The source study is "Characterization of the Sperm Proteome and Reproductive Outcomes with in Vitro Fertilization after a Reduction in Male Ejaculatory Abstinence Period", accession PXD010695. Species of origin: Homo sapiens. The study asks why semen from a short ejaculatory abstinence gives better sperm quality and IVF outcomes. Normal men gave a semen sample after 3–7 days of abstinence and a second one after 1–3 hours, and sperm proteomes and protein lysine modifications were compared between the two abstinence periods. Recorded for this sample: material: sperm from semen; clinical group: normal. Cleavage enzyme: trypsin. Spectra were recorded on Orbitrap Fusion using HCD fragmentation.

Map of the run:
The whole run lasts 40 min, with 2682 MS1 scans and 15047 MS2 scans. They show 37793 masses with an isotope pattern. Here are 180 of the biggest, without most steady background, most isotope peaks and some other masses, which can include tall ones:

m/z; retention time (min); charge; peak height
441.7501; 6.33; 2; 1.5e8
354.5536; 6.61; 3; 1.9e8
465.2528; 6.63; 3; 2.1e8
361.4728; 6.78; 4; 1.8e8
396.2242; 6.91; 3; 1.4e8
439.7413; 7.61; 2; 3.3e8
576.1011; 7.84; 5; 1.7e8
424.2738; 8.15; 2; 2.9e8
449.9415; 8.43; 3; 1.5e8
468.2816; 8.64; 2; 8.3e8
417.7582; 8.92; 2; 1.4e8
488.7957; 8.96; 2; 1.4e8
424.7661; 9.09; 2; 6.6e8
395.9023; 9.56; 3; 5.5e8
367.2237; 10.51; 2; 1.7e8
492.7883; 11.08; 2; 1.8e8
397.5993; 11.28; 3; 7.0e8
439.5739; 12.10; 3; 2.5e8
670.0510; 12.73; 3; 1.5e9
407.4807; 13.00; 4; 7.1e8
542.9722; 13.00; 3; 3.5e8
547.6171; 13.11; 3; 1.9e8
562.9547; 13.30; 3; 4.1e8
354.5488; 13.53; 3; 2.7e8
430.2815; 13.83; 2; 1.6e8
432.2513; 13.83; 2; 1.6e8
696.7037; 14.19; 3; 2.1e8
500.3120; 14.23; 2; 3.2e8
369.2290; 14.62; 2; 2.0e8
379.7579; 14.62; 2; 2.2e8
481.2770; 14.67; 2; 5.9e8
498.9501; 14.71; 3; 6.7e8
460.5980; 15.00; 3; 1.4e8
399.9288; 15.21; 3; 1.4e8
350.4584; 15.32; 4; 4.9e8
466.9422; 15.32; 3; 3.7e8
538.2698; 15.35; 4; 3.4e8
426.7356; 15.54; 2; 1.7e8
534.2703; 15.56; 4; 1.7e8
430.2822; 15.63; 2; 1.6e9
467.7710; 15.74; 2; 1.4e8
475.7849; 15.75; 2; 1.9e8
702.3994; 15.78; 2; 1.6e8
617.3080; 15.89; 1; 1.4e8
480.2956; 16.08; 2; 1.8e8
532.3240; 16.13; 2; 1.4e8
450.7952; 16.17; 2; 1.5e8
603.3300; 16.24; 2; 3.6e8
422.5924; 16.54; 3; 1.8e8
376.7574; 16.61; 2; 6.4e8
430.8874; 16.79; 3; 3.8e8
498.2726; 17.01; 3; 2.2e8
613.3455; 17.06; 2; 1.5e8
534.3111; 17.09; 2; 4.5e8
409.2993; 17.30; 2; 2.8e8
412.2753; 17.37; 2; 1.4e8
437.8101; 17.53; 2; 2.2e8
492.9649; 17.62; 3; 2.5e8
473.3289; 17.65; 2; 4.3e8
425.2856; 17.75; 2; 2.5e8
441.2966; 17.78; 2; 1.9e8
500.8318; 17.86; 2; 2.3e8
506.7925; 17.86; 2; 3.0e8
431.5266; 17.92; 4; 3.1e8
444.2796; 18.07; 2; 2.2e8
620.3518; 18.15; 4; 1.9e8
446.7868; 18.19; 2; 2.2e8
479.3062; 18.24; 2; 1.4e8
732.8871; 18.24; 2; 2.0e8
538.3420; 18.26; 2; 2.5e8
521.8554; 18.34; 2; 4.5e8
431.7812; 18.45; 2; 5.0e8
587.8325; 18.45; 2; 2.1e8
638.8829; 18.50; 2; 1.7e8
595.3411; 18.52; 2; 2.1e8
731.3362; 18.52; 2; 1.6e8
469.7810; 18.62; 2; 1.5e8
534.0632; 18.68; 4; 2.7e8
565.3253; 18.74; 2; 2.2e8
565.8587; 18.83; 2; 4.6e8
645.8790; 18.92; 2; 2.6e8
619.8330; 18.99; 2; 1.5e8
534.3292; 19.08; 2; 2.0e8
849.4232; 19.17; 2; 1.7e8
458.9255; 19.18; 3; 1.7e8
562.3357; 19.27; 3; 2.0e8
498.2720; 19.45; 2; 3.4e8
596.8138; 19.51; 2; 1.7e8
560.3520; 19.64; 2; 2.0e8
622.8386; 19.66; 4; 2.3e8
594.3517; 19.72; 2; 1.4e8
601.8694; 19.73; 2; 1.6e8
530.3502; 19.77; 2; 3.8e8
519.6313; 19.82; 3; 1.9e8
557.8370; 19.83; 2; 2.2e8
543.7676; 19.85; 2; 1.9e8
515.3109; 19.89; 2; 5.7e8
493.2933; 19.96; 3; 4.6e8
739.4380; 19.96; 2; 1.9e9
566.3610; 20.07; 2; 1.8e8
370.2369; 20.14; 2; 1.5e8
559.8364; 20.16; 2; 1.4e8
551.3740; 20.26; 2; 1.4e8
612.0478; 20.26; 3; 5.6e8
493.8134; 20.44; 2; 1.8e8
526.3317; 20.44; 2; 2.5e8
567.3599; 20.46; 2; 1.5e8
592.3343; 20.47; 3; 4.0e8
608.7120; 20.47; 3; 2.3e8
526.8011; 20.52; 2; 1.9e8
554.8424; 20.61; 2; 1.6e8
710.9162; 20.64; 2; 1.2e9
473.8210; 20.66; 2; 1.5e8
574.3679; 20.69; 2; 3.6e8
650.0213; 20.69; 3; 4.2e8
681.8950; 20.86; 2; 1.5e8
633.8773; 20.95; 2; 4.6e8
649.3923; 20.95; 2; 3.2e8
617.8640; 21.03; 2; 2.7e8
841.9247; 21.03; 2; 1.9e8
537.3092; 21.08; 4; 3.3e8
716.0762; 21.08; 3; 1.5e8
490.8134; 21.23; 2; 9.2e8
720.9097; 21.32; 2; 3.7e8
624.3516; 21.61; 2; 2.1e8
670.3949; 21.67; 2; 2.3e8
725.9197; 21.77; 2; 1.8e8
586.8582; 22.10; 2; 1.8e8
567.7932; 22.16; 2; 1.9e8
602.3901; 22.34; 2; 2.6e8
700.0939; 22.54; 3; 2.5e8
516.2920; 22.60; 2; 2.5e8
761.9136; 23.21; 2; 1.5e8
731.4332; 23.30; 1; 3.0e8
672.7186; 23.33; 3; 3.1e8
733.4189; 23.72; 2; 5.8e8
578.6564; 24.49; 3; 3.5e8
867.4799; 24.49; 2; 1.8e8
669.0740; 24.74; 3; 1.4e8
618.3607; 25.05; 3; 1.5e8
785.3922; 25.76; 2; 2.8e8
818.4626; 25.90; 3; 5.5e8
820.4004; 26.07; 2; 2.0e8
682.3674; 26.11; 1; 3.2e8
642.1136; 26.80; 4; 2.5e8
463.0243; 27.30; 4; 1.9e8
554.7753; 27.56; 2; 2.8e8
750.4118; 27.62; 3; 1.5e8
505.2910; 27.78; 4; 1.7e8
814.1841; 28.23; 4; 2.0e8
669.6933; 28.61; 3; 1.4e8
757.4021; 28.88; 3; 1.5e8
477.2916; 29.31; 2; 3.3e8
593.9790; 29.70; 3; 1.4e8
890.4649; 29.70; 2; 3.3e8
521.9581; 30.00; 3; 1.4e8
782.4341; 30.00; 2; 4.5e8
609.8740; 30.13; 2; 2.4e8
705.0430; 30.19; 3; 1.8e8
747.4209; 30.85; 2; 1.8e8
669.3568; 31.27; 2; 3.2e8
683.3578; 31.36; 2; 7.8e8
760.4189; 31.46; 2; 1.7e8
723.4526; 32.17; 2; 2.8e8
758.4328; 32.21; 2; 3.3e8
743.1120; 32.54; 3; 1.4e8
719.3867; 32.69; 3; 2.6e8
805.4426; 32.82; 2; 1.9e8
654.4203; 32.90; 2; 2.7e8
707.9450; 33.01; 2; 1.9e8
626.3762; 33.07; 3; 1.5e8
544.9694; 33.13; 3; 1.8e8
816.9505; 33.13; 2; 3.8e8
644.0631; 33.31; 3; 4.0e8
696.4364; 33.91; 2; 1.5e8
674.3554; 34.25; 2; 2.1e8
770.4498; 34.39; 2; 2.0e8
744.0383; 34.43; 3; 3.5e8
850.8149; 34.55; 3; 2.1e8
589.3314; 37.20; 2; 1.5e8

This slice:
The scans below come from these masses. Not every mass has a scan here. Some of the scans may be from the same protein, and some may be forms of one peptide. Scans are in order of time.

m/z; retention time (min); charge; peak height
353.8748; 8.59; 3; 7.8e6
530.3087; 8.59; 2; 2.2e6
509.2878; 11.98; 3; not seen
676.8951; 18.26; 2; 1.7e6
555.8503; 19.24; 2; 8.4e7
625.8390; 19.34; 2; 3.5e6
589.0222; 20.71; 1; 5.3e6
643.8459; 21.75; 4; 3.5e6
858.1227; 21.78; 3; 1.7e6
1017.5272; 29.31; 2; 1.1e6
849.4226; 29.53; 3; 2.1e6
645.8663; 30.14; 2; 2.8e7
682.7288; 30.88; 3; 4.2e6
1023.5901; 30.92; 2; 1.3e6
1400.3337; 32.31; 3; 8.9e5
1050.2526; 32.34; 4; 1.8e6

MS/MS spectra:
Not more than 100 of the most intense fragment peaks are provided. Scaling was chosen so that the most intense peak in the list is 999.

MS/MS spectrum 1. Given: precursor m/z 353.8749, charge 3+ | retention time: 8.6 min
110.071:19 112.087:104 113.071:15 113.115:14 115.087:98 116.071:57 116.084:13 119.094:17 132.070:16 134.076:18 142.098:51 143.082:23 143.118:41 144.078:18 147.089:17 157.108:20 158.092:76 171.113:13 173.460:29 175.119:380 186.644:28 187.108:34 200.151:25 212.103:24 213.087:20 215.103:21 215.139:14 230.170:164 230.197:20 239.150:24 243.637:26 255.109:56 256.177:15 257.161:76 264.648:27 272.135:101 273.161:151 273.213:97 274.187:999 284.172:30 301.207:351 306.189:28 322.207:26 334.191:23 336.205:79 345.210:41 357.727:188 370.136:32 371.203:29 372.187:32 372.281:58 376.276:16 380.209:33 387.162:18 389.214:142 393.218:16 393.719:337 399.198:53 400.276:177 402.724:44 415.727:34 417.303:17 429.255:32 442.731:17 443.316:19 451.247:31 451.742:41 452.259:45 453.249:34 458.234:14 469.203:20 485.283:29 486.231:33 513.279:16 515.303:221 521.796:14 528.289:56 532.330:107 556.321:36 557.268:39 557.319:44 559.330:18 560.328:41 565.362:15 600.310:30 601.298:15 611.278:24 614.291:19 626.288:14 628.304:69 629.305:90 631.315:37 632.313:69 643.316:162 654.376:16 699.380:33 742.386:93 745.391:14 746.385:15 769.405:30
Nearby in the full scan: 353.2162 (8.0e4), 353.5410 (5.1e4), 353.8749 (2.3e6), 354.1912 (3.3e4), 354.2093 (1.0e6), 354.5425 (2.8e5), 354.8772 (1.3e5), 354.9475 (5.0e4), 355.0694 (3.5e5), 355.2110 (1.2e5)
Peptide call: (+229.16)-AVDRDVR (99%)
Protein: Delta-aminolevulinic acid dehydratase (ALAD, P13716)
Marked peaks: y1 (175.119); y2 (274.187); y3 (389.214); y4++ (273.161); y6++ (380.209); b1 (301.207); b2 (400.276); b3 (515.303); b4++ (336.205); b5++ (393.719); y1-H2O (157.108); y1-NH3 (158.092); y2-H2O (256.177); y2-NH3 (257.161); y3-H2O (371.203); y3-NH3 (372.187); y4-NH3 (528.289); y4-NH3++ (264.648); y5-NH3 (643.316); y6-NH3 (742.386); b4-NH3 (654.376); b5-NH3 (769.405); a1 (273.213); a2 (372.281); int. VD-CO (187.108); int. VD (215.103); int. DR (272.135); int. DRD (387.162); int. VDRD (486.231); immonium R-NH3 (112.087); intact tag (230.170)

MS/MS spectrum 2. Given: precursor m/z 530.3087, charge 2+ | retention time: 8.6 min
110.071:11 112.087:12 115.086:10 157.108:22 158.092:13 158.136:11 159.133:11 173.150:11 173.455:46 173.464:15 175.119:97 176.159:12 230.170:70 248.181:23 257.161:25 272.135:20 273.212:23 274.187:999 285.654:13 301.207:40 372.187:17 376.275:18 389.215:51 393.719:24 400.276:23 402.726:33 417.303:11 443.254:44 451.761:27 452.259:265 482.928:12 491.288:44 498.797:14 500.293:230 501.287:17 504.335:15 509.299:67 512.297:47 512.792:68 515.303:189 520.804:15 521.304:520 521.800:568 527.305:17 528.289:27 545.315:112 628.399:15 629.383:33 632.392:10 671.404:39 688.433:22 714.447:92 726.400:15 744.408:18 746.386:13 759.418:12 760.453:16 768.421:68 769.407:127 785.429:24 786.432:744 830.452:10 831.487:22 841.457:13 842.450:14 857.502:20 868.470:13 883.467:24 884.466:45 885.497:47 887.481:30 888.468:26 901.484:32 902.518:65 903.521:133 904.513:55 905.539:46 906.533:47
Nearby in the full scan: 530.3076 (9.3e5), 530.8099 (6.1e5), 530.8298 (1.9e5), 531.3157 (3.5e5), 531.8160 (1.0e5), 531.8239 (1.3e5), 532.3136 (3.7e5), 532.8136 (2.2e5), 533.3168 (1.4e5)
The same neutral mass as scan 1, in a different charge state and at about the same time. Shared peaks include that scan's b1, b2, b3, b5++, y1, y2 and y3.
Peptide call: (+229.16)-AVDRDVR (98%)
Protein: Delta-aminolevulinic acid dehydratase (ALAD, P13716)
Marked peaks: y1 (175.119); y2 (274.187); y3 (389.215); y4 (545.315); y6 (759.418); b1 (301.207); b2 (400.276); b3 (515.303); b4 (671.404); b5 (786.432); b5++ (393.719); b6 (885.497); b6++ (443.254); y1-H2O (157.108); y1-NH3 (158.092); y2-NH3 (257.161); y3-NH3 (372.187); y4-H2O (527.305); y4-NH3 (528.289); b5-H2O (768.421); b5-NH3 (769.407); b6-NH3 (868.470); a1 (273.212); a6 (857.502); prec-H2O++ (521.304); prec-NH3++ (521.800); int. DR (272.135); immonium R-NH3 (112.087); intact tag (230.170)

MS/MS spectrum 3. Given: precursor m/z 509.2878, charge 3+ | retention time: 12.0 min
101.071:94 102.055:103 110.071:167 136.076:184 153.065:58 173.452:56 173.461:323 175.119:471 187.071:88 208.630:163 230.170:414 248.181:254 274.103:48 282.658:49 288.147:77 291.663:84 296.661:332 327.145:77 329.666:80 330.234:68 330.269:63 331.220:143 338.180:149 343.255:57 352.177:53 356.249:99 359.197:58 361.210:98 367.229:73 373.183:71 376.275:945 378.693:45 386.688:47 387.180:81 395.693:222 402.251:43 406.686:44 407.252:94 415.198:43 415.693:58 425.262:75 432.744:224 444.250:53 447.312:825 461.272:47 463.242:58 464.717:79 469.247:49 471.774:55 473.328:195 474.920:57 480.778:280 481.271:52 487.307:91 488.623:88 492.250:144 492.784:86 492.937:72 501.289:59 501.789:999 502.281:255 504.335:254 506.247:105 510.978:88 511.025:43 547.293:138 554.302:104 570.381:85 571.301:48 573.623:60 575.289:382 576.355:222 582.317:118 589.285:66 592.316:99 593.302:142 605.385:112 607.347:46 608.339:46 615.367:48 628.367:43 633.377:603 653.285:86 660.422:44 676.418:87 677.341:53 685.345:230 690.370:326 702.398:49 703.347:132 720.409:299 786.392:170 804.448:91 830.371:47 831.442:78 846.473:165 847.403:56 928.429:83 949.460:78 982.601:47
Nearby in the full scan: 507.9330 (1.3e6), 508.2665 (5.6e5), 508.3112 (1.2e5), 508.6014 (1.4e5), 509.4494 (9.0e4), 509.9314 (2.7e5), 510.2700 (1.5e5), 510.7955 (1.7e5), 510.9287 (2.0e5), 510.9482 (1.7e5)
Peptide call: not identified

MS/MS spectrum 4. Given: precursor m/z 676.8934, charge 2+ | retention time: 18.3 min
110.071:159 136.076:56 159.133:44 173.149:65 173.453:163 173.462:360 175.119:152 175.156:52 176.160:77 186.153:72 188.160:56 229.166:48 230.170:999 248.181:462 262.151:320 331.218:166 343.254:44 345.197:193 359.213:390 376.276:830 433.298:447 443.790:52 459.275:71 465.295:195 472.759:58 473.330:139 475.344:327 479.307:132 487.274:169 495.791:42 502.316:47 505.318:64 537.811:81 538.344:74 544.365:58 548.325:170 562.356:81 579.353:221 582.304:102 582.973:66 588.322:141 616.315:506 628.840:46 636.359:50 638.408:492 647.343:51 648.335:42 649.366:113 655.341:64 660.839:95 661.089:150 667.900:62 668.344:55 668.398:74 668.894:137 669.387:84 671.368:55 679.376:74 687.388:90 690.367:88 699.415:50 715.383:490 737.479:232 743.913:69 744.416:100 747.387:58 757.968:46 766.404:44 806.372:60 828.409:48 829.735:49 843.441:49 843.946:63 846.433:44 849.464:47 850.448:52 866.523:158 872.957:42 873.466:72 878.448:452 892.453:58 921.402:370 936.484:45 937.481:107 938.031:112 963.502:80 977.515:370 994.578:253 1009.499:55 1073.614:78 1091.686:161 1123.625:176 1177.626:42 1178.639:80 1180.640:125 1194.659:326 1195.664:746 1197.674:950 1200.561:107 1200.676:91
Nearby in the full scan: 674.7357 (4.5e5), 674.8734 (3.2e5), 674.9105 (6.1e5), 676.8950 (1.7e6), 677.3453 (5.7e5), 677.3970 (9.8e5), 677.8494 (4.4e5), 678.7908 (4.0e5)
Peptide call: (+229.16)-EQEVYVK(+229.16) (99%)
Protein: Androglobin (ADGB, Q8N7X0)
Marked peaks: y1 (376.276); y2 (475.344); y3 (638.408); y4 (737.479); y5 (866.523); y6 (994.578); b1 (359.213); b2 (487.274); b3 (616.315); b4 (715.383); b5 (878.448); b6 (977.515); a1 (331.218); a2 (459.275); a3 (588.322); a4 (687.388); a5 (850.448); immonium Y (136.076); intact tag (230.170)

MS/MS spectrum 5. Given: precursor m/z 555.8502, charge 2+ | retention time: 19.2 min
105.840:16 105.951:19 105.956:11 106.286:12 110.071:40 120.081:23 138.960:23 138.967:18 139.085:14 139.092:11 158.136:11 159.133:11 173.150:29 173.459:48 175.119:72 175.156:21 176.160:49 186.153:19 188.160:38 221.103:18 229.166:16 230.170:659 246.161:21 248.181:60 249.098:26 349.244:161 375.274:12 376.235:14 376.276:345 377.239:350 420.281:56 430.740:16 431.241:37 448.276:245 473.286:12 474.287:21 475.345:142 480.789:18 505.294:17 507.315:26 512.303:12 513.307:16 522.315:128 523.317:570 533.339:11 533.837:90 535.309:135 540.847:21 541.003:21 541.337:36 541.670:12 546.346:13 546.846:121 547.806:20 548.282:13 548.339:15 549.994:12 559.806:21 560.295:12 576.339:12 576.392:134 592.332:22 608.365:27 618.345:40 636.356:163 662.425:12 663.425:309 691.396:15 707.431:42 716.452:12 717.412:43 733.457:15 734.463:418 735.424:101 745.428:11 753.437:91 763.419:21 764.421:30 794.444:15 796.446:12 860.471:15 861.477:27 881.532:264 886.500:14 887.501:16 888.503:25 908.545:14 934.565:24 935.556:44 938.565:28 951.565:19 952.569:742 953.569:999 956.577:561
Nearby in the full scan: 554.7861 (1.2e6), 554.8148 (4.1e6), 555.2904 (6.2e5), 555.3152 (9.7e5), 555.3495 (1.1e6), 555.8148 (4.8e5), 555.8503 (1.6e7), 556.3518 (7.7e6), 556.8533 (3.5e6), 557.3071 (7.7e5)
Peptide call: unknown

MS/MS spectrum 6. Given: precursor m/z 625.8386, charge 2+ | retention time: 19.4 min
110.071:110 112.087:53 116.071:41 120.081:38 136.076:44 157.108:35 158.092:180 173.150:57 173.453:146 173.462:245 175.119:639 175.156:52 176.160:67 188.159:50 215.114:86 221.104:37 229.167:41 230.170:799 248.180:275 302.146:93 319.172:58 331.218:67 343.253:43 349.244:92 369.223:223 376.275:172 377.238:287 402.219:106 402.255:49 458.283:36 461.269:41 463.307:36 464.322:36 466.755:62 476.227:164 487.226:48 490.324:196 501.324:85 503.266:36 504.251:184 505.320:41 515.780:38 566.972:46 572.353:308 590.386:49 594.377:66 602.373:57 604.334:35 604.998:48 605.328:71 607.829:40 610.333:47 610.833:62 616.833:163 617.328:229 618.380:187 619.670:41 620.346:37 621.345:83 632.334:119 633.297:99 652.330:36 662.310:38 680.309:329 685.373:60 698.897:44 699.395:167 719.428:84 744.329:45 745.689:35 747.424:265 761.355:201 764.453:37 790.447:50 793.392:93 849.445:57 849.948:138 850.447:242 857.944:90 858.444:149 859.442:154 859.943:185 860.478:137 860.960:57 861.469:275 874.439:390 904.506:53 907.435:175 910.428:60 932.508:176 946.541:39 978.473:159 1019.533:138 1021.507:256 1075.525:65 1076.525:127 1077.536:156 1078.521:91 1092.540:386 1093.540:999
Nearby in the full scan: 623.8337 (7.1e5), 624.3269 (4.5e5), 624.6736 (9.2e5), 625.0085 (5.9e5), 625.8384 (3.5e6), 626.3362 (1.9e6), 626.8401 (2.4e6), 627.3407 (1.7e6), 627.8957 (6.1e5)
Peptide call: (+229.16)-FLQENASGR (99%)
Protein: E3 ubiquitin-protein ligase RNF123 (RNF123, Q5XPI4)
Marked peaks: y1 (175.119); y3 (319.172); y5 (504.251); y6 (633.297); y7 (761.355); y8 (874.439); b1 (377.238); b2 (490.324); b3 (618.380); b4 (747.424); b5 (861.469); b6 (932.508); b7 (1019.533); y1-H2O (157.108); y1-NH3 (158.092); y2-NH3 (215.114); y3-NH3 (302.146); y5-NH3 (487.226); y7-NH3 (744.329); a1 (349.244); a3 (590.386); a4 (719.428); a6 (904.506); prec-H2O++ (616.833); prec-NH3++ (617.328); immonium R-NH3 (112.087); immonium F (120.081); intact tag (230.170)
Probably mixed in: (+229.16)-GDYDLNAVR (2+), giving b2 (402.219); y5 (572.353); b4 (680.309); b5 (793.392); y7 (850.447); b6 (907.435); b7 (978.473); b8 (1077.536)

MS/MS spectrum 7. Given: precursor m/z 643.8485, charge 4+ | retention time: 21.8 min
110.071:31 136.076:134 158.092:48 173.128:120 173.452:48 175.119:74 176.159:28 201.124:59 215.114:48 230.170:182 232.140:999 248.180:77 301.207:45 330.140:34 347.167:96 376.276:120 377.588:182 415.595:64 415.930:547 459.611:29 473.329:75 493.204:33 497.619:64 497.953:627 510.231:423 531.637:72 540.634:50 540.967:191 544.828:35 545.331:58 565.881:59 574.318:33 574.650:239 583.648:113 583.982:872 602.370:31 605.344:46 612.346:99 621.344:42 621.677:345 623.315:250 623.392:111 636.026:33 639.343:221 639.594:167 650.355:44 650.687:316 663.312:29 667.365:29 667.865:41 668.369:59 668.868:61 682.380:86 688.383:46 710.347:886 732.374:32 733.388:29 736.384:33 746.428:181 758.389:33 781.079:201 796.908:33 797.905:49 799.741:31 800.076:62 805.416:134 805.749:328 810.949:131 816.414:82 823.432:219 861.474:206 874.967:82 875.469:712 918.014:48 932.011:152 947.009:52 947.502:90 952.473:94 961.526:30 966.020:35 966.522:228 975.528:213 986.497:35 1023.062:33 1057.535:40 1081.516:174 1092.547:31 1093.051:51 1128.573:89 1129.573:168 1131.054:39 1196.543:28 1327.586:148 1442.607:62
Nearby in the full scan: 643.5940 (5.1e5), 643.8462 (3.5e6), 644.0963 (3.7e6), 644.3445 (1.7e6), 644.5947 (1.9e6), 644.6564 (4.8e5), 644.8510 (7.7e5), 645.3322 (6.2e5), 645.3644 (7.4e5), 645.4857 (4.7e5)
Peptide call: (+229.16)-AK(+229.16)K(+229.16)DDMDEEISIYDGR (90%)
Protein: Calmegin (CLGN, O14967)
Marked peaks: y1 (175.119); y2 (232.140); y3 (347.167); y4 (510.231); y5 (623.315); y6 (710.347); y7 (823.432); y8 (952.473); y9 (1081.516); y10 (1196.543); y11 (1327.586); y12 (1442.607); b1 (301.207); b4++ (565.881); b4+++ (377.588); b5++ (623.392); b5+++ (415.930); b6+++ (459.611); b7++ (746.428); b7+++ (497.953); b8++ (810.949); b8+++ (540.967); b9++ (875.469); b9+++ (583.982); b10++ (932.011); b10+++ (621.677); b11++ (975.528); b11+++ (650.687); b12+++ (688.383); b14+++ (781.079); y1-NH3 (158.092); y2-NH3 (215.114); y3-NH3 (330.140); y4-NH3 (493.204); y7-H2O (805.416); b11-H2O++ (966.522); b12-H2O++ (1023.062); prec-H2O++++ (639.343); int. IS-CO (173.128); int. IS (201.124); immonium Y (136.076); intact tag (230.170); prec-H2O++++ iso1 (639.594)

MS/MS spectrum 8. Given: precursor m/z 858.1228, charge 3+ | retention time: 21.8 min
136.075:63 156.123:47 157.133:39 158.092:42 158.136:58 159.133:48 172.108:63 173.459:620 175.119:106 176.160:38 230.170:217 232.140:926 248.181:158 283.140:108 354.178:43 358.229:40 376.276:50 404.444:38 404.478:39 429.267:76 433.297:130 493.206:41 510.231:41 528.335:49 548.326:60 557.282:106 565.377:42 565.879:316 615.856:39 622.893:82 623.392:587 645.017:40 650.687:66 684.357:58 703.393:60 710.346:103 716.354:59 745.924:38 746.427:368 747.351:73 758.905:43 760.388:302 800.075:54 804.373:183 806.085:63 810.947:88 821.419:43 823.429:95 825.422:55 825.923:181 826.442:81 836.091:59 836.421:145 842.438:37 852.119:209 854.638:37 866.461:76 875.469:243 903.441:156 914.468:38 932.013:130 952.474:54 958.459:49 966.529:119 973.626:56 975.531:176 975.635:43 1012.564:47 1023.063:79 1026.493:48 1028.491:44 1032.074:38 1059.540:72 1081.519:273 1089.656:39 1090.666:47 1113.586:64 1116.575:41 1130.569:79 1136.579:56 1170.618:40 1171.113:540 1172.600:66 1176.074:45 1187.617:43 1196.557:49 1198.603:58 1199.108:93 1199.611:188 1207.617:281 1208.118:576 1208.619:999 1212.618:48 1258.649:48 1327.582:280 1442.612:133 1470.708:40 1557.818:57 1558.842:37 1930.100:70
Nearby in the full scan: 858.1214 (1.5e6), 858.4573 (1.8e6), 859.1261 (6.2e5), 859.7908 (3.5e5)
The same neutral mass as scan 7, at another charge and at about the same time. Shared peaks include scan 7's y2, y4, y6, y7, y8, y9, y11 and y12.
Peptide call: (+229.16)-AK(+229.16)K(+229.16)DDMDEEISIYDGR (99%)
Protein: Calmegin (CLGN, O14967)
Marked peaks: y1 (175.119); y2 (232.140); y4 (510.231); y6 (710.346); y7 (823.429); y8 (952.474); y9 (1081.519); y11 (1327.582); y12 (1442.612); y15++ (1136.579); b4++ (565.879); b5++ (623.392); b7++ (746.427); b8++ (810.947); b9++ (875.469); b10++ (932.013); b11++ (975.531); b12++ (1032.074); b14++ (1171.113); y1-NH3 (158.092); y4-NH3 (493.206); b9-H2O++ (866.461); b11-H2O++ (966.529); b12-H2O++ (1023.063); prec-H2O+++ (852.119); immonium Y (136.075); intact tag (230.170)

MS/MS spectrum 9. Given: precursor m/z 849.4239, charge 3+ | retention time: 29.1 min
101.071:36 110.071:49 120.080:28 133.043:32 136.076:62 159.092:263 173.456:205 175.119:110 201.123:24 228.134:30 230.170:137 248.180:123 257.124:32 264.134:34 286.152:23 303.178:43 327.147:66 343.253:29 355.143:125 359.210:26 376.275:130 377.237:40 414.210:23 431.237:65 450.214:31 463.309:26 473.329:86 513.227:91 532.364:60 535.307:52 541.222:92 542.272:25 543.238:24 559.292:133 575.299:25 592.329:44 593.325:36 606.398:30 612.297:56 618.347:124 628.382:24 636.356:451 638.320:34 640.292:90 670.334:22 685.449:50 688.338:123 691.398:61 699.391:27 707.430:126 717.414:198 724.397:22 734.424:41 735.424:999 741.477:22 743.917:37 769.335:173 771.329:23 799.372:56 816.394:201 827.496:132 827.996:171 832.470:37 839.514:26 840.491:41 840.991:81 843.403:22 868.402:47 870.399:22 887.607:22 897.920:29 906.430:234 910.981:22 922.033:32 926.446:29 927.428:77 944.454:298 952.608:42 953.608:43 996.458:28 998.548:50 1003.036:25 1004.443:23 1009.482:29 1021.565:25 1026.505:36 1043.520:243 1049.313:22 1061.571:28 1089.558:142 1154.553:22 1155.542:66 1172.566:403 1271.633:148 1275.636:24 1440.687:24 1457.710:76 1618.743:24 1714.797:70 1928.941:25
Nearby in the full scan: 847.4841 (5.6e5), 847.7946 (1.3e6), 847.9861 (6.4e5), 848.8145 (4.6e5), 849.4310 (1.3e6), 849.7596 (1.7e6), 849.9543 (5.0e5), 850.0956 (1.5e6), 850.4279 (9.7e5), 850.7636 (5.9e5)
Peptide call: (+229.16)-FSATVPPC(+57.02)WVEVQQEQQQR (99%)
Protein: Dual E2 ubiquitin-conjugating enzyme/E3 ubiquitin-protein ligase BIRC6 (BIRC6, Q9NR09)
Marked peaks: y1 (175.119); y2 (303.178); y3 (431.237); y4 (559.292); y5 (688.338); y6 (816.394); y7 (944.454); y8 (1043.520); y9 (1172.566); y10 (1271.633); y11 (1457.710); y13 (1714.797); y14++ (906.430); b1 (377.237); b3 (535.307); b4 (636.356); b5 (735.424); b6 (832.470); b8 (1089.558); b9 (1275.636); y2-NH3 (286.152); y3-NH3 (414.210); y4-NH3 (542.272); y5-H2O (670.334); y6-NH3 (799.372); y7-H2O (926.446); y7-NH3 (927.428); y8-NH3 (1026.505); y9-H2O (1154.553); y9-NH3 (1155.542); y11-NH3 (1440.687); y14-NH3++ (897.920); b4-H2O (618.347); b5-H2O (717.414); a5 (707.430); a8 (1061.571); int. TV (201.123); int. VQ (228.134); int. QQ (257.124); int. PPC(+57.02) (355.143); int. PPC(+57.02)W (541.222); int. PC(+57.02)WV (543.238); int. PPC(+57.02)WV (640.292); int. PPC(+57.02)WVE (769.335); immonium Q (101.071); immonium F (120.080); immonium C(cam) (133.043); immonium W (159.092); intact tag (230.170)

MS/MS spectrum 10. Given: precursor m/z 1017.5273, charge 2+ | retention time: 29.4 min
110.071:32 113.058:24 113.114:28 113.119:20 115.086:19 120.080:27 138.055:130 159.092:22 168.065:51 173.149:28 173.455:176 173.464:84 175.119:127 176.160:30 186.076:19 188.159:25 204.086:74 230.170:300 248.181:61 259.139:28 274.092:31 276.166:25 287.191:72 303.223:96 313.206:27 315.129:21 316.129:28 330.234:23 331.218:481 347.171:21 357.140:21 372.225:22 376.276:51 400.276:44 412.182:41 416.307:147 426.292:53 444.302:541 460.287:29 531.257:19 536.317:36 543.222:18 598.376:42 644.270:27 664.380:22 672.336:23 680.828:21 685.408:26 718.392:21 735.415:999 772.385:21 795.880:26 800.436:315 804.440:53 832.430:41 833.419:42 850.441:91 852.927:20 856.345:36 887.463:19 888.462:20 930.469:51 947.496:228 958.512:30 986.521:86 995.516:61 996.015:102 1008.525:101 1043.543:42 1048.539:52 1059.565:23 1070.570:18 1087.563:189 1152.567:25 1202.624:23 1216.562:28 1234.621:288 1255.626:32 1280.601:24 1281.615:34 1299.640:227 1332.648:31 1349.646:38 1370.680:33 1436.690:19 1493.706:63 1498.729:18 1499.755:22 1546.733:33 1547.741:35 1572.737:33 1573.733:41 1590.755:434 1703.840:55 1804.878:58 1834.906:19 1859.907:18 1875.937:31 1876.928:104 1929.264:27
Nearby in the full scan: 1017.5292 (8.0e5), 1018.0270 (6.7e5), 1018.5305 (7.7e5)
Peptide call: (+229.16)-TLPGSDWTPN(+0.98)AQFITR (99%)
Protein: Methionine--tRNA ligase, cytoplasmic (MARS1, P56192)
Marked peaks: y1 (175.119); y2 (276.166); y4 (536.317); y5 (664.380); y6 (735.415); y7 (850.441); y8 (947.496); y9 (1048.539); y10 (1234.621); y11 (1349.646); y12 (1436.690); y13 (1493.706); y14 (1590.755); y14++ (795.880); y15 (1703.840); b1 (331.218); b2 (444.302); b4 (598.376); b5 (685.408); b6 (800.436); b7 (986.521); b8 (1087.563); b10 (1299.640); b11 (1370.680); b12 (1498.729); y2-NH3 (259.139); y3-NH3 (372.225); y6-NH3 (718.392); y7-H2O (832.430); y7-NH3 (833.419); y8-NH3 (930.469); y14-H2O (1572.737); y14-NH3 (1573.733); b2-H2O (426.292); a1 (303.223); a2 (416.307); a8 (1059.565); prec-H2O++ (1008.525); int. N(+0.98)AQ (315.129); int. AQF (347.171); int. PGSD (357.140); int. PN(+0.98)AQ (412.182); int. PGSDW (543.222); int. PGSDWT (644.270); int. PN(+0.98)AQFI (672.336); immonium F (120.080); immonium W (159.092); intact tag (230.170)

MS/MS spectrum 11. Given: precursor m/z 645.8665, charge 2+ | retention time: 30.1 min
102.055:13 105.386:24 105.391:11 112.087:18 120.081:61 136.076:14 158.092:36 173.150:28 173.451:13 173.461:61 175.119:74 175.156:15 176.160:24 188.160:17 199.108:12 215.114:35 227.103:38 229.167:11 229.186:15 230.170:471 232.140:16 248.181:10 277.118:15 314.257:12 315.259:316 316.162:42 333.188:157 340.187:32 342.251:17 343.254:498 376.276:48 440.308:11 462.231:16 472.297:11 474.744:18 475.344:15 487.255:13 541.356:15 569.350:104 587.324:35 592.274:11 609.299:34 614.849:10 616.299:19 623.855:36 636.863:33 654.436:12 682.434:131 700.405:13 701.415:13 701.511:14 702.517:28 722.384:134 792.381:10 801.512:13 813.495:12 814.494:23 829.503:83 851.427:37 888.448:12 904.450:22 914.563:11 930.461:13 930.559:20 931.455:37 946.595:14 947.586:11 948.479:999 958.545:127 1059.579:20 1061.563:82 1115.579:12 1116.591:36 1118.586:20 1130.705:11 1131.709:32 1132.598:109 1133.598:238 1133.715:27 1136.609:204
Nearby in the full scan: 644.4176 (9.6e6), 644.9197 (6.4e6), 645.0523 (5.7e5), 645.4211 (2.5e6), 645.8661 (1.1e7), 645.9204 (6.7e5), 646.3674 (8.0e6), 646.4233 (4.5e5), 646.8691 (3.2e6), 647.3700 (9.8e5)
Peptide call: (+229.16)-LPELFETGR (99%)
Protein: Immunoglobulin-binding protein 1 (IGBP1, P78318)
Marked peaks: y1 (175.119); y2 (232.140); y3 (333.188); y4 (462.231); y5 (609.299); y6 (722.384); y7 (851.427); y8 (948.479); y8++ (474.744); b1 (343.254); b2 (440.308); b3 (569.350); b4 (682.434); b5 (829.503); b6 (958.545); y1-NH3 (158.092); y2-NH3 (215.114); y3-NH3 (316.162); y5-NH3 (592.274); y8-H2O (930.461); y8-NH3 (931.455); a1 (315.259); a3 (541.356); a4 (654.436); a5 (801.512); prec-H2O++ (636.863); int. PE-CO (199.108); int. PE (227.103); int. FE (277.118); int. PEL (340.187); int. PELF (487.255); int. PELFE (616.299); immonium E (102.055); immonium R-NH3 (112.087); immonium F (120.081); intact tag (230.170)

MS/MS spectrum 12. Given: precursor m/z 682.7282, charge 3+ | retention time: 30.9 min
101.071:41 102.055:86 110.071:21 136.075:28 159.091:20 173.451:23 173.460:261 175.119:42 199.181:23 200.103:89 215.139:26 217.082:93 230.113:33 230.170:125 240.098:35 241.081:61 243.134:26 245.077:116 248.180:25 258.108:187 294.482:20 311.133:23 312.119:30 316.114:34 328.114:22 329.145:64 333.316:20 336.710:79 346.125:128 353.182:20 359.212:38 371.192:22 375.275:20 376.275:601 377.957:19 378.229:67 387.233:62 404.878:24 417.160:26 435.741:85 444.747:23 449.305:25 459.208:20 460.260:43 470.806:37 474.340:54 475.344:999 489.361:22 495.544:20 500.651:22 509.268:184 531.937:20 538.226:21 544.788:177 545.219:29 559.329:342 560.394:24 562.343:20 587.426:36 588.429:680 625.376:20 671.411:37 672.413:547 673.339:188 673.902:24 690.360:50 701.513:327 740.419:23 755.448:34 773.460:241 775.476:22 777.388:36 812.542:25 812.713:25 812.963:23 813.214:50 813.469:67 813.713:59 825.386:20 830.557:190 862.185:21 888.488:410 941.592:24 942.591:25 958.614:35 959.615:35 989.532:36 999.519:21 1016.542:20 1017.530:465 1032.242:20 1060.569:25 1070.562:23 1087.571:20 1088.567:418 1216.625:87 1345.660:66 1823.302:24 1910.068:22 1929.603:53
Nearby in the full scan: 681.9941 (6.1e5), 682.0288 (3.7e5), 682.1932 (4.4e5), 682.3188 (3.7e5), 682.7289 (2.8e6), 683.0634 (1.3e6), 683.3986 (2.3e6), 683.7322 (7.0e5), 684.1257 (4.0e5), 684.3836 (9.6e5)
Peptide call: (+229.16)-ETVITDEAQELIVK(+229.16) (99%)
Protein: Androglobin (ADGB, Q8N7X0)
Marked peaks: y1 (376.275); y2 (475.344); y3 (588.429); y4 (701.513); y5 (830.557); y6 (958.614); b1 (359.212); b2 (460.260); b3 (559.329); b4 (672.413); b5 (773.460); b6 (888.488); b7 (1017.530); b8 (1088.567); b9 (1216.625); b10 (1345.660); y5-H2O (812.542); y6-NH3 (941.592); y6-H2O++ (470.806); b5-H2O (755.448); b7-H2O (999.519); b8-H2O (1070.562); a7 (989.532); a8 (1060.569); int. AQ (200.103); int. IT (215.139); int. TD (217.082); int. QE-CO (230.113); int. QE-H2O (240.098); int. EL (243.134); int. DE (245.077); int. QE (258.108); int. EAQ-H2O (311.133); int. DEA (316.114); int. TDE-H2O (328.114); int. EAQ (329.145); int. TDE (346.125); int. QEL-H2O (353.182); int. QEL (371.192); int. TDEA (417.160); int. ITDE (459.208); immonium Q (101.071); immonium E (102.055); intact tag (230.170); y6-NH3 iso1 (942.591); y6 iso1 (959.615)

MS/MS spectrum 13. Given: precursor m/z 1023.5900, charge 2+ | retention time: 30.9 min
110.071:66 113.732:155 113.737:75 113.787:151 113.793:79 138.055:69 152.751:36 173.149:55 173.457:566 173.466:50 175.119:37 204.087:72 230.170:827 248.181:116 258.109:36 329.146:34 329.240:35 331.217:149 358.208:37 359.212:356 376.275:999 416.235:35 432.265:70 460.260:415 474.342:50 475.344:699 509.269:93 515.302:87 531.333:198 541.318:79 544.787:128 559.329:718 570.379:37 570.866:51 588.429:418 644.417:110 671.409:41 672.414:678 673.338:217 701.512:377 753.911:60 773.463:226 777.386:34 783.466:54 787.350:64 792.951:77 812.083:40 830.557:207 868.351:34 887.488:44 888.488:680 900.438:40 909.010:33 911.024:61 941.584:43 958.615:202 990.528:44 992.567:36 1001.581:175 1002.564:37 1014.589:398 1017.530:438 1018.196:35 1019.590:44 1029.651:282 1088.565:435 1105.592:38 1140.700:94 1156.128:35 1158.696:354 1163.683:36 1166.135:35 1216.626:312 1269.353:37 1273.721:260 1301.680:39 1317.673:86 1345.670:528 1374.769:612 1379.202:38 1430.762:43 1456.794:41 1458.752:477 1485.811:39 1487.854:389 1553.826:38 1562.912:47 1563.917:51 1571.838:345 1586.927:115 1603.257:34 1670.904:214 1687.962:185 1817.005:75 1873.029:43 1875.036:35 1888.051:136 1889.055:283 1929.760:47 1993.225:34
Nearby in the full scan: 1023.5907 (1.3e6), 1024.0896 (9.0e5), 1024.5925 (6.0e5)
The same neutral mass as scan 12, at another charge and at about the same time. Recurring here: scan 12's b9, b10, y1, y2, y3, y4, y5 and y6.
Peptide call: (+229.16)-ETVITDEAQELIVK(+229.16) (99%)
Protein: Androglobin (ADGB, Q8N7X0)
Marked peaks: y1 (376.275); y2 (475.344); y3 (588.429); y4 (701.512); y5 (830.557); y6 (958.615); y7 (1029.651); y8 (1158.696); y9 (1273.721); y10 (1374.769); y11 (1487.854); y12 (1586.927); y13 (1687.962); b1 (359.212); b2 (460.260); b3 (559.329); b4 (672.414); b5 (773.463); b6 (888.488); b7 (1017.530); b8 (1088.565); b9 (1216.626); b10 (1345.670); b11 (1458.752); b12 (1571.838); b13 (1670.904); y6-NH3 (941.584); b3-H2O (541.318); b12-H2O (1553.826); a1 (331.217); a2 (432.265); a3 (531.333); a4 (644.417); a10 (1317.673); a11 (1430.762); prec-H2O++ (1014.589); int. QE (258.109); int. EAQ (329.146); intact tag (230.170)

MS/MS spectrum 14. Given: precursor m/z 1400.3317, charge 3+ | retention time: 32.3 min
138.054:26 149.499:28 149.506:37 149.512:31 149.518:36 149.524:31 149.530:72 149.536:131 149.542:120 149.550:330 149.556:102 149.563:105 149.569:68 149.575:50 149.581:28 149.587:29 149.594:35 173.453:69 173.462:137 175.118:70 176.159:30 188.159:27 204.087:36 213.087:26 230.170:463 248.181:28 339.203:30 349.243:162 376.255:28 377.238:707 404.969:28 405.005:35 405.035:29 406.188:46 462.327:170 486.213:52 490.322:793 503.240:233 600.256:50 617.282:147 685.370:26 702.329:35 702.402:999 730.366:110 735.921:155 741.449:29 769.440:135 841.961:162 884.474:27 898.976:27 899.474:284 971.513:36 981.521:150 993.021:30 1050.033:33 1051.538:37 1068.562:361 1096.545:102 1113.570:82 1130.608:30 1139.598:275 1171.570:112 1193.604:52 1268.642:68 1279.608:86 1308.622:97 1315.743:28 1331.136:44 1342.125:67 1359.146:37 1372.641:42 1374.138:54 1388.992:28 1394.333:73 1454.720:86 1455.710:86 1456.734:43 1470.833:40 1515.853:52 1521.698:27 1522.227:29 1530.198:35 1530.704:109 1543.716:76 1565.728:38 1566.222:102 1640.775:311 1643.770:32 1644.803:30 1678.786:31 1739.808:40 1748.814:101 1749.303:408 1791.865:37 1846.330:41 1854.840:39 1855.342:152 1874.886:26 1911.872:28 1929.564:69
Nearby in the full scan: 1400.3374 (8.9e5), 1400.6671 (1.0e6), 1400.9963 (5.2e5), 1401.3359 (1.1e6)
Peptide call: (+229.16)-FIPDPNAEK(+229.16)PDDWNEDTDGEWEAPQILNPAC(+57.02)R with an M+1 precursor (65%); alternatively (+229.16)-FIPDPNAEK(+229.16)PDDWN(+0.98)EDTDGEWEAPQILNPAC(+57.02)R (20%)
Protein: Calmegin (CLGN, O14967)
Marked peaks, assuming the first: y1 (175.118); y3 (406.188); y4 (503.240); y5 (617.282); y6 (730.366); y8 (971.513); y9 (1068.562); y10 (1139.598); y11 (1268.642); y12 (1454.720); y14 (1640.775); y30++ (1854.840); b1 (377.238); b2 (490.322); b4 (702.402); b8 (1113.570); b9 (1470.833); b9++ (735.921); b11++ (841.961); b12++ (899.474); b16++ (1171.570); b18++ (1279.608); b20++ (1372.641); b22++ (1530.198); b23++ (1565.728); y4-NH3 (486.213); y5-NH3 (600.256); y9-NH3 (1051.538); y28-H2O++ (1739.808); y30-NH3++ (1846.330); b8-NH3 (1096.545); b22-NH3++ (1521.698); a1 (349.243); a2 (462.327); prec-NH3+++ (1394.333); int. PD (213.087); int. PQI (339.203); int. K(+229.16)PDD (685.370); int. PNAEK(+229.16) (769.440); intact tag (230.170); b22++ iso1 (1530.704); b23++ iso1 (1566.222); y30++ iso1 (1855.342)

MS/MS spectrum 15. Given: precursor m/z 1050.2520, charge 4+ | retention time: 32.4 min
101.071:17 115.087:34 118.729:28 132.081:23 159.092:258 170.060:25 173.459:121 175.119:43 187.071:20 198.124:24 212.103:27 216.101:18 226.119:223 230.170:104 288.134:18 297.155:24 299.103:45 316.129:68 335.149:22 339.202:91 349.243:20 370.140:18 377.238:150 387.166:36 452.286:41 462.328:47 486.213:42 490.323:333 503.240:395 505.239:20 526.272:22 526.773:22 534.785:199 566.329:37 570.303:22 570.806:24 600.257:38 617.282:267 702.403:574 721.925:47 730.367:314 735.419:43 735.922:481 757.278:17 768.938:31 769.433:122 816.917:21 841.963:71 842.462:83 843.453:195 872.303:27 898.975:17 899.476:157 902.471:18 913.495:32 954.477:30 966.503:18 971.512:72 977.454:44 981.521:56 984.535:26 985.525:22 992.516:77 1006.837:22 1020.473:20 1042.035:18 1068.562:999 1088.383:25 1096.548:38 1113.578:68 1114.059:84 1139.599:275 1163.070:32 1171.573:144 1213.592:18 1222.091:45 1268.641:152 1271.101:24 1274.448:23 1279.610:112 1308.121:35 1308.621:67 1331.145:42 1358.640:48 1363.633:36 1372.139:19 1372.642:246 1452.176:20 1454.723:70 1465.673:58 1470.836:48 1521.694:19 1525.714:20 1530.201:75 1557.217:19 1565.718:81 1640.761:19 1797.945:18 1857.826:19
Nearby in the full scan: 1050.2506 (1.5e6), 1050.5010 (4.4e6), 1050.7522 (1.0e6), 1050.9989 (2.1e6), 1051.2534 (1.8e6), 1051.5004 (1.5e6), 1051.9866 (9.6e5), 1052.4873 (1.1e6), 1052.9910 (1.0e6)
Peptide call: (+229.16)-FIPDPNAEK(+229.16)PDDWNEDTDGEWEAPQILNPAC(+57.02)R (99%)
Protein: Calmegin (CLGN, O14967)
Marked peaks: y1 (175.119); y2 (335.149); y4 (503.240); y5 (617.282); y6 (730.367); y7 (843.453); y8 (971.512); y9 (1068.562); y9++ (534.785); y10 (1139.599); y10++ (570.303); y11 (1268.641); y12 (1454.723); b1 (377.238); b2 (490.323); b4 (702.403); b6 (913.495); b7 (984.535); b8 (1113.578); b9 (1470.836); b9++ (735.922); b11++ (841.963); b12 (1797.945); b12++ (899.476); b13++ (992.516); b15++ (1114.059); b16++ (1171.573); b17++ (1222.091); b18++ (1279.610); b19++ (1308.121); b20++ (1372.642); b21++ (1465.673); b22++ (1530.201); b23++ (1565.718); y4-NH3 (486.213); y5-NH3 (600.257); y8-NH3 (954.477); y9-NH3++ (526.272); b8-NH3 (1096.548); b17-NH3++ (1213.592); b18-NH3++ (1271.101); b20-H2O++ (1363.633); b22-NH3++ (1521.694); b23-NH3++ (1557.217); a1 (349.243); a2 (462.328); int. GE (187.071); int. PQ-CO (198.124); int. PN (212.103); int. PQ (226.119); int. EW-CO (288.134); int. APQ (297.155); int. EW (316.129); int. PQI (339.202); int. WEA (387.166); int. PQIL (452.286); int. PQILN (566.329); int. PDDWNE (757.278); immonium Q (101.071); immonium W (159.092); intact tag (230.170); y9-NH3++ iso1 (526.773); y10++ iso1 (570.806); b11++ iso1 (842.462); b19++ iso1 (1308.621)

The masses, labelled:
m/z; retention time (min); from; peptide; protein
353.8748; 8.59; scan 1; (+229.16)-AVDRDVR; ALAD
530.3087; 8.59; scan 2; (+229.16)-AVDRDVR; ALAD
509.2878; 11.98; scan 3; unknown; -
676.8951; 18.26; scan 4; (+229.16)-EQEVYVK(+229.16); ADGB
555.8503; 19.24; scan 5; unknown; -
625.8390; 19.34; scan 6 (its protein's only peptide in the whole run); (+229.16)-FLQENASGR; RNF123 (rests on one peptide)
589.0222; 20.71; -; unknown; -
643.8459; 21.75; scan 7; (+229.16)-AK(+229.16)K(+229.16)DDMDEEISIYDGR; CLGN
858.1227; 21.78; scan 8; (+229.16)-AK(+229.16)K(+229.16)DDMDEEISIYDGR; CLGN
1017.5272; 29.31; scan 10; (+229.16)-TLPGSDWTPN(+0.98)AQFITR; MARS1
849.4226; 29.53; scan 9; (+229.16)-FSATVPPC(+57.02)WVEVQQEQQQR; BIRC6
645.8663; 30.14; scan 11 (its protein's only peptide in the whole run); (+229.16)-LPELFETGR; IGBP1 (rests on one peptide)
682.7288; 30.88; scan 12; (+229.16)-ETVITDEAQELIVK(+229.16); ADGB
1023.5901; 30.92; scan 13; (+229.16)-ETVITDEAQELIVK(+229.16); ADGB
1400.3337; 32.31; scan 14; (+229.16)-FIPDPNAEK(+229.16)PDDWNEDTDGEWEAPQILNPAC(+57.02)R with an M+1 precursor (uncertain); CLGN
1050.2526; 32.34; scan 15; (+229.16)-FIPDPNAEK(+229.16)PDDWNEDTDGEWEAPQILNPAC(+57.02)R; CLGN

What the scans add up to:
- Scans 4, 12 and 13: 2 peptides of Androglobin (ADGB, Q8N7X0). These scans cover residues 487-500 and 1198-1204 of its 1667 residues.
- Scans 7, 8, 14 and 15: 2 peptides of Calmegin (CLGN, O14967). These scans cover residues 79-94 and 321-352 of its 610 residues.